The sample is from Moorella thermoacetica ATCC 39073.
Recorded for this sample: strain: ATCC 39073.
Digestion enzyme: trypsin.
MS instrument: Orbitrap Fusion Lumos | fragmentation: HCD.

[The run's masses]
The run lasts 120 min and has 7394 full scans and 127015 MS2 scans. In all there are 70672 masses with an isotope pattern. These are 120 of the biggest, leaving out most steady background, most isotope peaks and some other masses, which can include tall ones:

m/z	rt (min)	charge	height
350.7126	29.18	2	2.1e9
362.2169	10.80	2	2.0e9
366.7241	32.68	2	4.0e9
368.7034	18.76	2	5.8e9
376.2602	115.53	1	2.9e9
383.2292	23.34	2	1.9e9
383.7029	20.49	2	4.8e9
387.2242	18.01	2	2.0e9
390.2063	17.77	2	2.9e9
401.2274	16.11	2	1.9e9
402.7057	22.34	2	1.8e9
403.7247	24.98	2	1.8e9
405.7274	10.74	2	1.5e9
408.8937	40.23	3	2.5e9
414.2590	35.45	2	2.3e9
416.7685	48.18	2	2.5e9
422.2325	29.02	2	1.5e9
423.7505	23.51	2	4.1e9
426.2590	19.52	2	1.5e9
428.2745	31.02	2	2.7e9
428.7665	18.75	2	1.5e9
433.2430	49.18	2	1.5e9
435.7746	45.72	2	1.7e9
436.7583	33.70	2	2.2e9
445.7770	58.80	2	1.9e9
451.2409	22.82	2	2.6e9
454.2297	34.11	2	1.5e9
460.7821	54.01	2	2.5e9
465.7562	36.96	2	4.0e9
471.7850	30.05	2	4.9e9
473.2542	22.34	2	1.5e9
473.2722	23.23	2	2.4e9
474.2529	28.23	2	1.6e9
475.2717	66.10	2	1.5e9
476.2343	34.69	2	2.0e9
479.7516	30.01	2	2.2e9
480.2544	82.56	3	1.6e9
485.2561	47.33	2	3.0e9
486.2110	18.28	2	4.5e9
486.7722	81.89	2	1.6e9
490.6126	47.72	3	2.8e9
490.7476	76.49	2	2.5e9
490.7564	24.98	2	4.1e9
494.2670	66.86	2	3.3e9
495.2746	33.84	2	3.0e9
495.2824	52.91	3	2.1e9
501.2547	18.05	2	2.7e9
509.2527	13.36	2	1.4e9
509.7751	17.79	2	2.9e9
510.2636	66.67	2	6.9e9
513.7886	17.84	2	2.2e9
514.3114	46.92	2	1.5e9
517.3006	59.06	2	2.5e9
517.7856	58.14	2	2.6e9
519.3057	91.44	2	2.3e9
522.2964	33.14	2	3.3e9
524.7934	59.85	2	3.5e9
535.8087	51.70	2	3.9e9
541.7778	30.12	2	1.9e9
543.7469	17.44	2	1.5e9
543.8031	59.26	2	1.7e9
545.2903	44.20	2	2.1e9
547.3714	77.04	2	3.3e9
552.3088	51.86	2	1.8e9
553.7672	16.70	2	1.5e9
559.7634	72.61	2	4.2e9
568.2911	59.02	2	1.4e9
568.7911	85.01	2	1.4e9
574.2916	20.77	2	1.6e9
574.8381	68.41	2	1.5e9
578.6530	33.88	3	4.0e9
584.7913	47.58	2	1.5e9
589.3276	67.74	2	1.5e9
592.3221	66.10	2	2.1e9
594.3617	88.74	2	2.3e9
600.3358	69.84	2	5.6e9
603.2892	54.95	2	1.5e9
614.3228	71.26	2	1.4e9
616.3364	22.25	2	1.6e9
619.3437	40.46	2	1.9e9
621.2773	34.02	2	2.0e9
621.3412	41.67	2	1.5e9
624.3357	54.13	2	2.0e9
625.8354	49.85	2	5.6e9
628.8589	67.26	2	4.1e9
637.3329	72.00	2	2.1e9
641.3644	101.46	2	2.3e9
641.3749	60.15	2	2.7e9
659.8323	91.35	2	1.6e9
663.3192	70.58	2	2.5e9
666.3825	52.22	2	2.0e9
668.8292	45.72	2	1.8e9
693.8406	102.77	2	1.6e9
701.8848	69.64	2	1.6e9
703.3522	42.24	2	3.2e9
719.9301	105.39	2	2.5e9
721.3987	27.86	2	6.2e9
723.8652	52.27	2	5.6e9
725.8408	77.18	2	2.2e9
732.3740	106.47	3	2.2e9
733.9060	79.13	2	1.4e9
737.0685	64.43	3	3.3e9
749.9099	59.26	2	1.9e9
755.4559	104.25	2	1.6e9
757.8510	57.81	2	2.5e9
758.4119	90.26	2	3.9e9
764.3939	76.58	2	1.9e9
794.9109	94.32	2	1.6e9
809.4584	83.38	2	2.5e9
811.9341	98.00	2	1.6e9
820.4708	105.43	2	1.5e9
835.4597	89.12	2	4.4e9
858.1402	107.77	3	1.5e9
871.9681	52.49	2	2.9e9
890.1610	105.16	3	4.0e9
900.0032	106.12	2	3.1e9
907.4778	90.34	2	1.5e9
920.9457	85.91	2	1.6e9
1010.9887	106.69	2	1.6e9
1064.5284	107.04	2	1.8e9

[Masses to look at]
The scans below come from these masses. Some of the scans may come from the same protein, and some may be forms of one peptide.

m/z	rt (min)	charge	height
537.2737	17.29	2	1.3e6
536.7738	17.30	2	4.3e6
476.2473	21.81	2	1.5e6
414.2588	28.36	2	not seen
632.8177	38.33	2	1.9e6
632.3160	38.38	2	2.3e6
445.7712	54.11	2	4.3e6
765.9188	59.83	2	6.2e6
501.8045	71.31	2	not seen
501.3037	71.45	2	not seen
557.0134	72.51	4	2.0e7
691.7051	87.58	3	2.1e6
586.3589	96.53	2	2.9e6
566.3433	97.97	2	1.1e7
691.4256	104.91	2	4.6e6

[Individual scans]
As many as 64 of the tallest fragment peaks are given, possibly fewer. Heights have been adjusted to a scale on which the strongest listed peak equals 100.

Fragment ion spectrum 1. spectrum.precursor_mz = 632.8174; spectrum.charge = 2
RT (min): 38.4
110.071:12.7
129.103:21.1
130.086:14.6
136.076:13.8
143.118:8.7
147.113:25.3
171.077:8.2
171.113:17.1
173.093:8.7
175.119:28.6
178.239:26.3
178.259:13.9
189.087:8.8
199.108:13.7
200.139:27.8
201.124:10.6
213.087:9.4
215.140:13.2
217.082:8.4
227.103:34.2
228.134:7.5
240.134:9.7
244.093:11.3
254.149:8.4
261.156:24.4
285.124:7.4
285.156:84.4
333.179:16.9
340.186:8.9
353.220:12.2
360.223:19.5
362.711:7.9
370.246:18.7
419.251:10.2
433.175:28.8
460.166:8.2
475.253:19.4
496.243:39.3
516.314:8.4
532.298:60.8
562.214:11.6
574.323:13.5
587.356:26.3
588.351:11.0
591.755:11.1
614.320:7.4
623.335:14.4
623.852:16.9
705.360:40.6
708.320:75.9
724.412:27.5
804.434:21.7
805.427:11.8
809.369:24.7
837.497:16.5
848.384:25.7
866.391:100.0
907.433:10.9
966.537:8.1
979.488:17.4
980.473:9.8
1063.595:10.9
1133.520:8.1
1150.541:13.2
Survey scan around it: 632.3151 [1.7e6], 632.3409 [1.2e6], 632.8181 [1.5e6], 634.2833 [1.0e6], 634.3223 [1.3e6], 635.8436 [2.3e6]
Top hit: LGNIGTPDYGEK at M+1 (prob. 99%)
From: CobQ/CobB/MinD/ParA nucleotide binding domain-containing protein (Moth_0316, Q2RLN9)
Fragment assignments: 129.103: y1-H2O, 130.086: y1-NH3, 136.076: Y immonium, 143.118: a2, 147.113: y1, 171.113: b2, 285.156: b3, 333.179: y3, 433.175: int(PDYG), 496.243: y4, 562.214: int(PDYGE), 708.320: y6, 809.369: y7, 848.384: y8-H2O, 866.391: y8, 1133.520: y11-NH3, 1150.541: y11

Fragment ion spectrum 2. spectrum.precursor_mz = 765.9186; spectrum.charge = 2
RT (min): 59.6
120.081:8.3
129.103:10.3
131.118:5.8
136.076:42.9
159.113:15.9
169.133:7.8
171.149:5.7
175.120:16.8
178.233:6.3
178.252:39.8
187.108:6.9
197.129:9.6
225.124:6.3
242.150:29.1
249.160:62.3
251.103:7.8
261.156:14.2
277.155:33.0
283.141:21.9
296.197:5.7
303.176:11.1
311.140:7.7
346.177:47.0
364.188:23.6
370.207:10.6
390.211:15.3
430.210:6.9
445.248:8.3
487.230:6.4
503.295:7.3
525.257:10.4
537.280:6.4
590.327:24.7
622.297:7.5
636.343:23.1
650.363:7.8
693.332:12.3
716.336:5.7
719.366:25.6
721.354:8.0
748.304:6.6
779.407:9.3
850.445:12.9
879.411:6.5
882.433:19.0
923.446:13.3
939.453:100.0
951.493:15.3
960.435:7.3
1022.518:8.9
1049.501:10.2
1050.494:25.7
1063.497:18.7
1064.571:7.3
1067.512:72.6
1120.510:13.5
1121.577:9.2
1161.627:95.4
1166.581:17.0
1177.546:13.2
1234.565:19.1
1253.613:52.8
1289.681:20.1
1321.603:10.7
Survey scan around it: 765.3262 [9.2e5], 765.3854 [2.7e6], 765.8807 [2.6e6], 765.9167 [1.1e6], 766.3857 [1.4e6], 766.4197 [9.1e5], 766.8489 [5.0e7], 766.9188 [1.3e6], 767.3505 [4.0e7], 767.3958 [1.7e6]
Top hit: IQQPLTAELAYQR (prob. 99%)
From: PilT protein-like protein (Moth_2011, Q2RGY2)
Fragment assignments: 136.076: Y immonium, 175.120: y1, 225.124: b2-NH3, 242.150: b2, 303.176: y2, 370.207: b3, 390.211: y6++, 537.280: y4, 636.343: y11-H2O++, 650.363: y5, 779.407: y6, 850.445: y7, 951.493: y8, 1064.571: y9, 1161.627: y10, 1289.681: y11
Likely also present: LYSVQGYESLSQR (2+), giving 277.155: b2, 364.188: b3, 503.295: y4, 590.327: y5, 719.366: y6, 882.433: y7, 939.453: y8, 1067.512: y9, 1166.581: y10, 1253.613: y11

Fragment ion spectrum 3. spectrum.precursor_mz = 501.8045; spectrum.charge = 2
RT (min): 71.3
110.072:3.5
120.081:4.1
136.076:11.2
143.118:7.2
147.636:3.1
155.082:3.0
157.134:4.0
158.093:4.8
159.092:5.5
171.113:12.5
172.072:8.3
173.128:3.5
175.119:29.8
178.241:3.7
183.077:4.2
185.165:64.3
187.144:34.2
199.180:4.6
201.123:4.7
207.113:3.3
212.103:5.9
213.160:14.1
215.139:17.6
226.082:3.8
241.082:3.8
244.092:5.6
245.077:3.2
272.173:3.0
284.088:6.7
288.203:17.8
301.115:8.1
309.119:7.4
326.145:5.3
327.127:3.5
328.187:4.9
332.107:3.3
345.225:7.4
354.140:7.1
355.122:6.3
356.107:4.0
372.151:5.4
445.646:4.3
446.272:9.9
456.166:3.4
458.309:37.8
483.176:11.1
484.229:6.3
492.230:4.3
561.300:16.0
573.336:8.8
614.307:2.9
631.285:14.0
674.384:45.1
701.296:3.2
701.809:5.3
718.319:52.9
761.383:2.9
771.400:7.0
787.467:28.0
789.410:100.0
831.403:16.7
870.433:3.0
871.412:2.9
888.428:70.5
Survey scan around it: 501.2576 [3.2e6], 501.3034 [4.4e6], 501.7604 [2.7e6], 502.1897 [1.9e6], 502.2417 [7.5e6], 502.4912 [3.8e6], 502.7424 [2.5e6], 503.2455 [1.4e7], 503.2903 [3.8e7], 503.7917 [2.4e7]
Top hit: TLLIDLSAR at M+1 (prob. 99%)
From: CobQ/CobB/MinD/ParA nucleotide binding domain-containing protein (Moth_0316, Q2RLN9)
Fragment assignments: 158.093: y1-NH3, 175.119: y1, 187.144: a2, 215.139: b2, 446.272: y4, 561.300: y5, 674.384: y6, 787.467: y7

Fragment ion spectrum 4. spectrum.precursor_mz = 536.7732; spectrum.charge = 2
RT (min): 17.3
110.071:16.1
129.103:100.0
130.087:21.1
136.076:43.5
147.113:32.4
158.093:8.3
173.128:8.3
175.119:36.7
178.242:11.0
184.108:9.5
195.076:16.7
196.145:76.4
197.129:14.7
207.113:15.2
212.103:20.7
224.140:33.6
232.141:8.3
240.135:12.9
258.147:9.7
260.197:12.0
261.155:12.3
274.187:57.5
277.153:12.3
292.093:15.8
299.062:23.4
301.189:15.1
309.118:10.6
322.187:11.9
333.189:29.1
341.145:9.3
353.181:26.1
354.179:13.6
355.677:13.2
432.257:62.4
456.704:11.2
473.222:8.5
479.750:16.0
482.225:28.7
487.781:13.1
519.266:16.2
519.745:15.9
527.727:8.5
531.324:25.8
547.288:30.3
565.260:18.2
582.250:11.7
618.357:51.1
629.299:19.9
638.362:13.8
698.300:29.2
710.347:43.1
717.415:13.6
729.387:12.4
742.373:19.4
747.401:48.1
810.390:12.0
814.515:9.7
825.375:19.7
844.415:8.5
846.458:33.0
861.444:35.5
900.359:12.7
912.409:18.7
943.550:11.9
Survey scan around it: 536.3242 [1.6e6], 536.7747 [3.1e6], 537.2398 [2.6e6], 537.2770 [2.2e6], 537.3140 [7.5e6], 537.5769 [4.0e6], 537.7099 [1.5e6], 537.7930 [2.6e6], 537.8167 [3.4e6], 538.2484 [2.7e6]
Top hit: NPNESVVTGR (prob. 99%)
From: CobQ/CobB/MinD/ParA nucleotide binding domain-containing protein (Moth_0316, Q2RLN9)
Fragment assignments: 158.093: y1-NH3, 175.119: y1, 184.108: a2, 195.076: b2-NH3, 212.103: b2, 232.141: y2, 240.135: int(VTG-H2O), 258.147: int(VTG), 309.118: b3-NH3, 333.189: y3, 341.145: int(PNE), 432.257: y4, 479.750: y9++, 531.324: y5, 618.357: y6, 729.387: y7-H2O, 747.401: y7, 844.415: y8-NH3, 861.444: y8

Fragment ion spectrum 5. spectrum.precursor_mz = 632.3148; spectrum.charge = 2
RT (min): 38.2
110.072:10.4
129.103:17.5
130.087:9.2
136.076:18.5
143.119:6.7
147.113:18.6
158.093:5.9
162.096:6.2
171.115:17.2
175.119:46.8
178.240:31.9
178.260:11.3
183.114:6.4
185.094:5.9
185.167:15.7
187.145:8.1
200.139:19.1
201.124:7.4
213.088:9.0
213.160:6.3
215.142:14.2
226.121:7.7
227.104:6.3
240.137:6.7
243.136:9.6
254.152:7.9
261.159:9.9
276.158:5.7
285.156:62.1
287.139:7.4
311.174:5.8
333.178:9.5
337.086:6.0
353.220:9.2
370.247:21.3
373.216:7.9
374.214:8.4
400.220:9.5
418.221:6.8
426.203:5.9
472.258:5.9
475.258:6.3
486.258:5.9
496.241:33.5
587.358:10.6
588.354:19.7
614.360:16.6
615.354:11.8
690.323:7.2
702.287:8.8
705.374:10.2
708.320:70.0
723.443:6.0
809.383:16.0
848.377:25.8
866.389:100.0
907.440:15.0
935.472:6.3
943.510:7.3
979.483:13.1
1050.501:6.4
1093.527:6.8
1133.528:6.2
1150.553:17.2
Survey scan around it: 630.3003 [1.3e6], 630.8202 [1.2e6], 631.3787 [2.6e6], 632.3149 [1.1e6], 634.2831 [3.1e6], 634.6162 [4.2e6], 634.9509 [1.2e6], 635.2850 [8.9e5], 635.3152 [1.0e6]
Top hit: LGNIGTPDYGEK (prob. 99%)
From: CobQ/CobB/MinD/ParA nucleotide binding domain-containing protein (Moth_0316, Q2RLN9)
Fragment assignments: 129.103: y1-H2O, 130.087: y1-NH3, 136.076: Y immonium, 143.119: a2, 147.113: y1, 171.115: b2, 185.094: int(PD-CO), 213.088: int(PD), 276.158: y2, 285.156: b3, 333.178: y3, 496.241: y4, 690.323: y6-H2O, 708.320: y6, 809.383: y7, 848.377: y8-H2O, 866.389: y8, 979.483: y9, 1093.527: y10, 1133.528: y11-NH3, 1150.553: y11

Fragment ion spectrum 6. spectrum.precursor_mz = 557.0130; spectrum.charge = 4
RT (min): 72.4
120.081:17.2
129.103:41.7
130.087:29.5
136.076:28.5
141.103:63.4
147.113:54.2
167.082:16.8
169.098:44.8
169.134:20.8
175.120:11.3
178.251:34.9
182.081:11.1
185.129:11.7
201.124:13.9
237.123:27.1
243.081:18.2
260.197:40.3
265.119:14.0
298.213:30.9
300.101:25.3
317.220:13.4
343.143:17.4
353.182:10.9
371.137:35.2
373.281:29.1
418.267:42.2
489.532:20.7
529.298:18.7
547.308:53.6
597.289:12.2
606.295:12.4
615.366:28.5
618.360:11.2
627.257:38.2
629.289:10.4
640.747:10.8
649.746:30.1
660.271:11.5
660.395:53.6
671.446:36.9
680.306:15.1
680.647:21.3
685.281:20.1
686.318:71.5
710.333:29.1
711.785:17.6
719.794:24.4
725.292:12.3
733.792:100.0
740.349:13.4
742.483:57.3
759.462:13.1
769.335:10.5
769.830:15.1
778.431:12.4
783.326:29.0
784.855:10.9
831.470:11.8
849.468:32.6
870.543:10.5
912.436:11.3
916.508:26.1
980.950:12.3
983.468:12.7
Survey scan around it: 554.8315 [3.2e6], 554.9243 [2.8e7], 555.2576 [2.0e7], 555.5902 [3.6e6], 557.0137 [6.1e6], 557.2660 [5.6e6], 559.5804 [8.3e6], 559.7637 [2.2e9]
Top hit: not identified

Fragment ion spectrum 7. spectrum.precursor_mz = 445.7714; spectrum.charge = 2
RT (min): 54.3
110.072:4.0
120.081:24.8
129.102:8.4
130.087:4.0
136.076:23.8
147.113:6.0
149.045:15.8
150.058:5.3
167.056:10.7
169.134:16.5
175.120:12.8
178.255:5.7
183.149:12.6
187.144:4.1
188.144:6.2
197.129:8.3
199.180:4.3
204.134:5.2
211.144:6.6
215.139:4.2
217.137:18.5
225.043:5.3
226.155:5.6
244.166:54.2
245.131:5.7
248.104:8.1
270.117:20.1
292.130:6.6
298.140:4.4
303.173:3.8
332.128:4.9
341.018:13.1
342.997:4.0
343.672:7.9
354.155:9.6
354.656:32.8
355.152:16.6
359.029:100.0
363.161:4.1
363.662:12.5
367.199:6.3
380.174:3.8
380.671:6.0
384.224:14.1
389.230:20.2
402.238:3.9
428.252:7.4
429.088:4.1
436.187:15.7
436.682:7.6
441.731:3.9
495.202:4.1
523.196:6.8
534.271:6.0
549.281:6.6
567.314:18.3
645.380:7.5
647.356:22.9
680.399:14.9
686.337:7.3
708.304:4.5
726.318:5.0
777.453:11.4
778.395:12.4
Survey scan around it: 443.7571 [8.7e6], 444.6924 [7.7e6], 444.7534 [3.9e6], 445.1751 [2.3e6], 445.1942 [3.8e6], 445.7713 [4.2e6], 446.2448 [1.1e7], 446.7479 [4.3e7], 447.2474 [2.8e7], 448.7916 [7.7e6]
Top hit: LPLSLYGK (prob. 99%)
From: CobQ/CobB/MinD/ParA nucleotide binding domain-containing protein (Moth_0316, Q2RLN9)
Fragment assignments: 129.102: y1-H2O, 130.087: y1-NH3, 136.076: Y immonium, 147.113: y1, 183.149: a2, 204.134: y2, 211.144: b2, 367.199: y3, 389.230: y7++, 567.314: y5, 680.399: y6, 777.453: y7

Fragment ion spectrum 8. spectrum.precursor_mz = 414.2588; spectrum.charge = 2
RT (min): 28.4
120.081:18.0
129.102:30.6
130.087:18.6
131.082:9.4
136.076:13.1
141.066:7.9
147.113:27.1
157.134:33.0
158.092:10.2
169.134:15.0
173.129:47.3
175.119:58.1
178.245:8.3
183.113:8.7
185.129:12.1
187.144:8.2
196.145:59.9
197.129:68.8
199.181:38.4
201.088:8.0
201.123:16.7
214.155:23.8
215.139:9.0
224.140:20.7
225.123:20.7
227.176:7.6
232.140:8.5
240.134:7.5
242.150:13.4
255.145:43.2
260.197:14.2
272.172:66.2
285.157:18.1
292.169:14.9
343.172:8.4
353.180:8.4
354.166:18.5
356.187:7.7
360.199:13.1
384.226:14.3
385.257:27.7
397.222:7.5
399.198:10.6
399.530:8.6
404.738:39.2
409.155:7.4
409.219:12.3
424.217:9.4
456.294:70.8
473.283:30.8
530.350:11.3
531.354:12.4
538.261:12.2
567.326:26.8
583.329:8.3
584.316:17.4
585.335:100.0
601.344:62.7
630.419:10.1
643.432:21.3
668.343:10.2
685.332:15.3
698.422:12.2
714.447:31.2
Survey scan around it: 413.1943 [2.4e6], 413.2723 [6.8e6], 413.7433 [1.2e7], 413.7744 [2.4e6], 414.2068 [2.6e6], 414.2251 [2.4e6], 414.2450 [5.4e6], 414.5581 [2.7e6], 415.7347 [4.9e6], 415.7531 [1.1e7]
Top hit: LLQIQGR (prob. 98%)
From: CobQ/CobB/MinD/ParA nucleotide binding domain-containing protein (Moth_0316, Q2RLN9)
Fragment assignments: 158.092: y1-NH3, 175.119: y1, 199.181: a2, 227.176: b2, 232.140: y2, 343.172: y3-NH3, 360.199: y3, 473.283: y4, 584.316: y5-NH3, 601.344: y5
Likely also present: QLEALPR (2+), giving 242.150: b2, 272.172: y2, 385.257: y3, 456.294: y4, 585.335: y5, 698.422: y6

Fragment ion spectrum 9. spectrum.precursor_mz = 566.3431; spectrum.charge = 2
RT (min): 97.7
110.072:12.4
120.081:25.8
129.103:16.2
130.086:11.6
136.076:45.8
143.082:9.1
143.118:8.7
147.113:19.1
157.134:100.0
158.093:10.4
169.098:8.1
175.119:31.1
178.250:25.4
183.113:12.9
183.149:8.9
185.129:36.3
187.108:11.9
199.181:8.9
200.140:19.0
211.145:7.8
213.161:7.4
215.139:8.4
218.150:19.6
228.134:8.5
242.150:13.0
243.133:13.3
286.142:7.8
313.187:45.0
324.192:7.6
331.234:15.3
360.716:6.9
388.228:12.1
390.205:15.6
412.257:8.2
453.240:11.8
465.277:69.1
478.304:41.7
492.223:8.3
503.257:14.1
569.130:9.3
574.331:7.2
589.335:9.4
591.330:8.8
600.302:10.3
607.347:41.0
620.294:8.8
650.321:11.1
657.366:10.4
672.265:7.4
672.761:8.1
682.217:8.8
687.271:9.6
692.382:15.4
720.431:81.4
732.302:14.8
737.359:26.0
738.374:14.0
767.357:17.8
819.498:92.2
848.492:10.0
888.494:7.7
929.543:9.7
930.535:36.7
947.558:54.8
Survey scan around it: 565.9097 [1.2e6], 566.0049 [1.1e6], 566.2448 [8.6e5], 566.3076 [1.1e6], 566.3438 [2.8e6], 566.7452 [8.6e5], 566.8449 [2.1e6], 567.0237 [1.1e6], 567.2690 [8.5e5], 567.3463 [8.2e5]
Top hit: ALQVLEFLAK (prob. 99%)
From: PilT protein-like protein (Moth_2011, Q2RGY2)
Fragment assignments: 120.081: F immonium, 129.103: y1-H2O, 130.086: y1-NH3, 147.113: y1, 157.134: a2, 185.129: b2, 200.140: y2-H2O, 213.161: int(VL), 215.139: int(LE-CO), 218.150: y2, 228.134: int(QV), 242.150: int(LQ), 243.133: int(LE), 313.187: b3, 331.234: y3, 360.716: y6++, 390.205: int(LEF), 412.257: b4, 465.277: y8-H2O++, 478.304: y4, 589.335: y5-H2O, 607.347: y5, 720.431: y6, 819.498: y7, 929.543: y8-H2O, 930.535: y8-NH3, 947.558: y8

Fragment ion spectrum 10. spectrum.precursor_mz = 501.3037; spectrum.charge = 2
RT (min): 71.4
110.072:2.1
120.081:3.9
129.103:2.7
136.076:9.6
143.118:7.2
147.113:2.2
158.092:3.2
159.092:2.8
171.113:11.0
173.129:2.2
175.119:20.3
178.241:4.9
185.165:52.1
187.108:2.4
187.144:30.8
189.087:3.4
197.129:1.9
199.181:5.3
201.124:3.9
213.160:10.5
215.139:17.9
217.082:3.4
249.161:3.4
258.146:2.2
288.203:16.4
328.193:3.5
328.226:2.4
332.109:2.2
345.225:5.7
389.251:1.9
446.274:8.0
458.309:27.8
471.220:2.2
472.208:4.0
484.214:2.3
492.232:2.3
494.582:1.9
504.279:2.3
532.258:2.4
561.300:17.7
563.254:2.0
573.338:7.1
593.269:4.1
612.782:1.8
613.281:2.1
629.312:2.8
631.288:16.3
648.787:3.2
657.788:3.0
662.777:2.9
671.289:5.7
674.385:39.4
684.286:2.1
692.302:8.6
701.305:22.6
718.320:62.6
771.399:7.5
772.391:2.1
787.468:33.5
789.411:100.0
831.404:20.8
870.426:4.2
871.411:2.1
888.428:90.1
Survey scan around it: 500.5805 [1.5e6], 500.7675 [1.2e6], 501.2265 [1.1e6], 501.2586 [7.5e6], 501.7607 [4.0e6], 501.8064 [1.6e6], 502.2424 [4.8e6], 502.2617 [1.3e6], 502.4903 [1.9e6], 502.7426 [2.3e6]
Top hit: TLLIDLSAR (prob. 99%)
From: CobQ/CobB/MinD/ParA nucleotide binding domain-containing protein (Moth_0316, Q2RLN9)
Fragment assignments: 158.092: y1-NH3, 175.119: y1, 187.144: a2, 197.129: b2-H2O, 215.139: b2, 328.226: b3, 446.274: y4, 561.300: y5, 674.385: y6, 787.468: y7

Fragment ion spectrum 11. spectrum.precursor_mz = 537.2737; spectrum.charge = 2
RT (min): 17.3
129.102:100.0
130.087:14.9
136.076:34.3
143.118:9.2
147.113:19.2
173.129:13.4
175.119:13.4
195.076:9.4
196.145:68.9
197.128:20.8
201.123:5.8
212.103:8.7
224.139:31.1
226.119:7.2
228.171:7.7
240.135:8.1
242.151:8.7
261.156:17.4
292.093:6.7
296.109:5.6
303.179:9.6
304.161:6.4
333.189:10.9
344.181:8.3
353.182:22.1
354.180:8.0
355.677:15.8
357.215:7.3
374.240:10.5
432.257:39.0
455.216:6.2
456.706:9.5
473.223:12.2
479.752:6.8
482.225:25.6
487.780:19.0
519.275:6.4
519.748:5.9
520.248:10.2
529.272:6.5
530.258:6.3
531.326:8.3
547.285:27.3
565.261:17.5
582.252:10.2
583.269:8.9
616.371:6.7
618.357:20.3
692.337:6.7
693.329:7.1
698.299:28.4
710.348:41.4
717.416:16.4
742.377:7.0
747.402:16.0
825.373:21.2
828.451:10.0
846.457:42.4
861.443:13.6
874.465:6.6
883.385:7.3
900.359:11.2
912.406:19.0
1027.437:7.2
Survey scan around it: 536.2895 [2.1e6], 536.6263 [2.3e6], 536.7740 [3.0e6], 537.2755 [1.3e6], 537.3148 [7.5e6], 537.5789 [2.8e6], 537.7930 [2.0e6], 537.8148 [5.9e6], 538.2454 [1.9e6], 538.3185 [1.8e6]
Top hit: NPNESVVTGR at M+1 (prob. 90%)
From: CobQ/CobB/MinD/ParA nucleotide binding domain-containing protein (Moth_0316, Q2RLN9)
Fragment assignments: 175.119: y1, 195.076: b2-NH3, 212.103: b2, 333.189: y3, 432.257: y4, 479.752: y9++, 531.326: y5, 618.357: y6, 747.402: y7, 861.443: y8

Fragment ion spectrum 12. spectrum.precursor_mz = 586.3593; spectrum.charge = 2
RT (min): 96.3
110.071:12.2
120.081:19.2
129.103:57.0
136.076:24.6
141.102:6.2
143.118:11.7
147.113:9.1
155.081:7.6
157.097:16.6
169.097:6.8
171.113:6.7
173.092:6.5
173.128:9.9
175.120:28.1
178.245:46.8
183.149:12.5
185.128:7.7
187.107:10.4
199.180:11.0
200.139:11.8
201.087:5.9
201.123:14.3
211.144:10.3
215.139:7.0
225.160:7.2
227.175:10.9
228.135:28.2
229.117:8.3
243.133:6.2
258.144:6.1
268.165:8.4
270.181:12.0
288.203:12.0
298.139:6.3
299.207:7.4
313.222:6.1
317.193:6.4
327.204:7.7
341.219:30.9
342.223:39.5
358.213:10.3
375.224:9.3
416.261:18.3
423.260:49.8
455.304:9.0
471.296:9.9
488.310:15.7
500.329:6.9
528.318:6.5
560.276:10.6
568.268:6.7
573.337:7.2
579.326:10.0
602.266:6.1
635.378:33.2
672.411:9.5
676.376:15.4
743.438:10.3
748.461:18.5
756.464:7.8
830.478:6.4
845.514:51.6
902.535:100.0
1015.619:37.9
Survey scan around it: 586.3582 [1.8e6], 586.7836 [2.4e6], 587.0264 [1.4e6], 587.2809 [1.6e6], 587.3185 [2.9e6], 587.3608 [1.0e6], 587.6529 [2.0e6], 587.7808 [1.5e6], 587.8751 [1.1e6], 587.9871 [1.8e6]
Top hit: GVLGPLFLVEK (prob. 99%)
From: CobQ/CobB/MinD/ParA nucleotide binding domain-containing protein (Moth_0316, Q2RLN9)
Fragment assignments: 120.081: F immonium, 129.103: a2, 143.118: int(LG-CO), 147.113: y1, 155.081: int(GP), 157.097: b2, 171.113: int(LG), 183.149: int(PL-CO), 201.123: int(VE-CO), 211.144: int(PL), 229.117: int(VE), 258.144: y2-H2O, 268.165: int(LGP), 270.181: b3, 299.207: a4, 327.204: b4, 358.213: int(PLF), 375.224: y3, 423.260: y7++, 471.296: int(PLFL), 488.310: y4, 635.378: y5, 748.461: y6, 845.514: y7, 902.535: y8, 1015.619: y9

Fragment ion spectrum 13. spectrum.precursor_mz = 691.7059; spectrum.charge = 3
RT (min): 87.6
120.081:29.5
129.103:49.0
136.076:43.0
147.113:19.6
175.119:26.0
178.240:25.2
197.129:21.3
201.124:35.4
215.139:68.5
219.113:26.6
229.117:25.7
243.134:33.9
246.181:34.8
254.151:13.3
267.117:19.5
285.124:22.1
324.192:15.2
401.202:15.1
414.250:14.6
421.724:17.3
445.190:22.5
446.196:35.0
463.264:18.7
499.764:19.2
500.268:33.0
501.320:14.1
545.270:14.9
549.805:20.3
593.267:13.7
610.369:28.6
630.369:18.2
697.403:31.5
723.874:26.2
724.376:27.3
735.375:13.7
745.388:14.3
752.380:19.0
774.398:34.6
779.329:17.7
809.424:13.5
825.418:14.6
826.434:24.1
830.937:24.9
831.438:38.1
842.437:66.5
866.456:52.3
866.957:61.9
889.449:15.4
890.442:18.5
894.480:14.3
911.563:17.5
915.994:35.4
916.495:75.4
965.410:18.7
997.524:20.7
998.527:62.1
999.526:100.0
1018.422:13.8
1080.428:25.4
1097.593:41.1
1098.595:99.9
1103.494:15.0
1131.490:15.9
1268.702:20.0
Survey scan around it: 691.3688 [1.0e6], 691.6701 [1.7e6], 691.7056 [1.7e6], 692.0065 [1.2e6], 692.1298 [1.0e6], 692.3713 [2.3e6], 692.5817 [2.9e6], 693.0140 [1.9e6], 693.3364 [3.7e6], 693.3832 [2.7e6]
Top hit: IGAVHNVVFGGFSASALRDR (prob. 60%); or ELVIEALHM(ox)AITNRHPGR (prob. 15%)
From: Acetyl-coenzyme A synthetase (acsA, A0A1J5JR18, Neomoorella thermoacetica), if the peptide is right
Fragment assignments (best match): 120.081: F immonium, 175.119: y1, 630.369: y5, 866.957: y16++, 916.495: y17++

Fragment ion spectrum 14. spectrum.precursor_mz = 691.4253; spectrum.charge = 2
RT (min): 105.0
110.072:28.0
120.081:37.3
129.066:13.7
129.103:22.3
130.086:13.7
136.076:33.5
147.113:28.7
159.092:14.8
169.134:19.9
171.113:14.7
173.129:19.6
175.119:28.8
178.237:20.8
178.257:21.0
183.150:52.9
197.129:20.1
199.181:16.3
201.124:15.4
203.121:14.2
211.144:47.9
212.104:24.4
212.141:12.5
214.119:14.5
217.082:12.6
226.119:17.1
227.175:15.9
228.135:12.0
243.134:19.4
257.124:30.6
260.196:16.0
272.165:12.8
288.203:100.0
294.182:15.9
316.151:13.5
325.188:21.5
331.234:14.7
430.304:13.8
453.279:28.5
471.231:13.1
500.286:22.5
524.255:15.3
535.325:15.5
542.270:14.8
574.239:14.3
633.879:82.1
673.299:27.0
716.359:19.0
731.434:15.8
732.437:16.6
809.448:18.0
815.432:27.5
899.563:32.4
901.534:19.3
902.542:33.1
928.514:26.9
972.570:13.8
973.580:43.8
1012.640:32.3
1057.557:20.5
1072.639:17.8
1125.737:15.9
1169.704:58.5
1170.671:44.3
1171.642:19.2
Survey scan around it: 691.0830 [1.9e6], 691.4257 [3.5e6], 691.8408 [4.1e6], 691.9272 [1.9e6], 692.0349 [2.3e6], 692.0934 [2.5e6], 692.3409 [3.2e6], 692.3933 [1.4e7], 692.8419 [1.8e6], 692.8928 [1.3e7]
Top hit: GAQLLENIIVAIK (prob. 90%)
From: CobQ/CobB/MinD/ParA nucleotide binding domain-containing protein (Moth_0316, Q2RLN9)
Fragment assignments: 129.066: b2, 129.103: y1-H2O, 130.086: y1-NH3, 147.113: y1, 257.124: b3, 260.196: y2, 331.234: y3, 430.304: y4, 899.563: y8, 1012.640: y9, 1125.737: y10

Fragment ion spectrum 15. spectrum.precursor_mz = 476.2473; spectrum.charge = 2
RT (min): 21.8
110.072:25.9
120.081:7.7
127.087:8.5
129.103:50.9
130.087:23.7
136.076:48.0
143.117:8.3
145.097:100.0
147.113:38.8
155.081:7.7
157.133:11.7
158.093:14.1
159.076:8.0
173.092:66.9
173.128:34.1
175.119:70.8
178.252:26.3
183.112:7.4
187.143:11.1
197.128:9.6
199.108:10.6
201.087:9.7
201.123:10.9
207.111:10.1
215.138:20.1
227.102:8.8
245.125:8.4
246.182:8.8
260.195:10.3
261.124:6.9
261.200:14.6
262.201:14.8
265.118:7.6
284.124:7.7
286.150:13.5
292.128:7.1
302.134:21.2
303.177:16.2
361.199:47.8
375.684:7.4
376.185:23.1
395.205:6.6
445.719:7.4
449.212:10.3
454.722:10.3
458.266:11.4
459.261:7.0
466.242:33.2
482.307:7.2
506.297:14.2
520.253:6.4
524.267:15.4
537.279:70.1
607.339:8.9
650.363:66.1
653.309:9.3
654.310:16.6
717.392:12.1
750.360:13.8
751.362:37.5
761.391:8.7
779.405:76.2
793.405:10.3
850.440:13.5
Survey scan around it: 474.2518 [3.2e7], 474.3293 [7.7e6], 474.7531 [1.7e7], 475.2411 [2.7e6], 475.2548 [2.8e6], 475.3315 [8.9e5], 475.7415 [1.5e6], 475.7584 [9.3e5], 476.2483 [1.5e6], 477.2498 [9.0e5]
Against scan 2, the neutral mass is about 579.34 Da lighter. The peaks in common include that scan's y1, y2, y4, y5, y6 and y7.
Top hit: TAELAYQR (prob. 99%)
From: PilT protein-like protein (Moth_2011, Q2RGY2)
Fragment assignments: 136.076: Y immonium, 145.097: a2, 155.081: b2-H2O, 158.093: y1-NH3, 173.092: b2, 175.119: y1, 201.087: int(AE), 284.124: b3-H2O, 286.150: y2-NH3, 292.128: int(YQ), 302.134: b3, 303.177: y2, 449.212: y3-NH3, 466.242: y3, 520.253: y4-NH3, 537.279: y4, 650.363: y5, 761.391: y6-H2O, 779.405: y6, 850.440: y7

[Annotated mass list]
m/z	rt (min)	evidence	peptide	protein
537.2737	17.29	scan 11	NPNESVVTGR at M+1	CobQ/CobB/MinD/ParA nucleotide binding domain-containing protein (Q2RLN9)
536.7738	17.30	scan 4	NPNESVVTGR	CobQ/CobB/MinD/ParA nucleotide binding domain-containing protein (Q2RLN9)
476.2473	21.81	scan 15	TAELAYQR	PilT protein-like protein (Q2RGY2)
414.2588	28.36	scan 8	LLQIQGR	CobQ/CobB/MinD/ParA nucleotide binding domain-containing protein (Q2RLN9)
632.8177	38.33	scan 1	LGNIGTPDYGEK at M+1	CobQ/CobB/MinD/ParA nucleotide binding domain-containing protein (Q2RLN9)
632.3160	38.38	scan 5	LGNIGTPDYGEK	CobQ/CobB/MinD/ParA nucleotide binding domain-containing protein (Q2RLN9)
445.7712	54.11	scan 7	LPLSLYGK	CobQ/CobB/MinD/ParA nucleotide binding domain-containing protein (Q2RLN9)
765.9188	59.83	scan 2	IQQPLTAELAYQR	PilT protein-like protein (Q2RGY2)
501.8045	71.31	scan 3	TLLIDLSAR at M+1	CobQ/CobB/MinD/ParA nucleotide binding domain-containing protein (Q2RLN9)
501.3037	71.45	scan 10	TLLIDLSAR	CobQ/CobB/MinD/ParA nucleotide binding domain-containing protein (Q2RLN9)
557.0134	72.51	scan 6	unlabelled	-
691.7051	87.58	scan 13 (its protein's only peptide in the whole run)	IGAVHNVVFGGFSASALRDR (uncertain)	acsA, if the peptide is right (rests on one peptide)
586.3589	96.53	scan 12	GVLGPLFLVEK	CobQ/CobB/MinD/ParA nucleotide binding domain-containing protein (Q2RLN9)
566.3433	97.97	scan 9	ALQVLEFLAK	PilT protein-like protein (Q2RGY2)
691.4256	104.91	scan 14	GAQLLENIIVAIK	CobQ/CobB/MinD/ParA nucleotide binding domain-containing protein (Q2RLN9)

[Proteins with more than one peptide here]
- Scans 1, 3, 4, 5, 7, 8, 10, 11, 12 and 14: 7 peptides of CobQ/CobB/MinD/ParA nucleotide binding domain-containing protein (Moth_0316, Q2RLN9). These scans cover residues 34-53, 209-216, 254-263, 291-297 and 415-439 of its 567 residues.
- Scans 2, 9 and 15: 3 peptides of PilT protein-like protein (Moth_2011, Q2RGY2). These scans cover residues 27-36 and 58-70 of its 149 residues.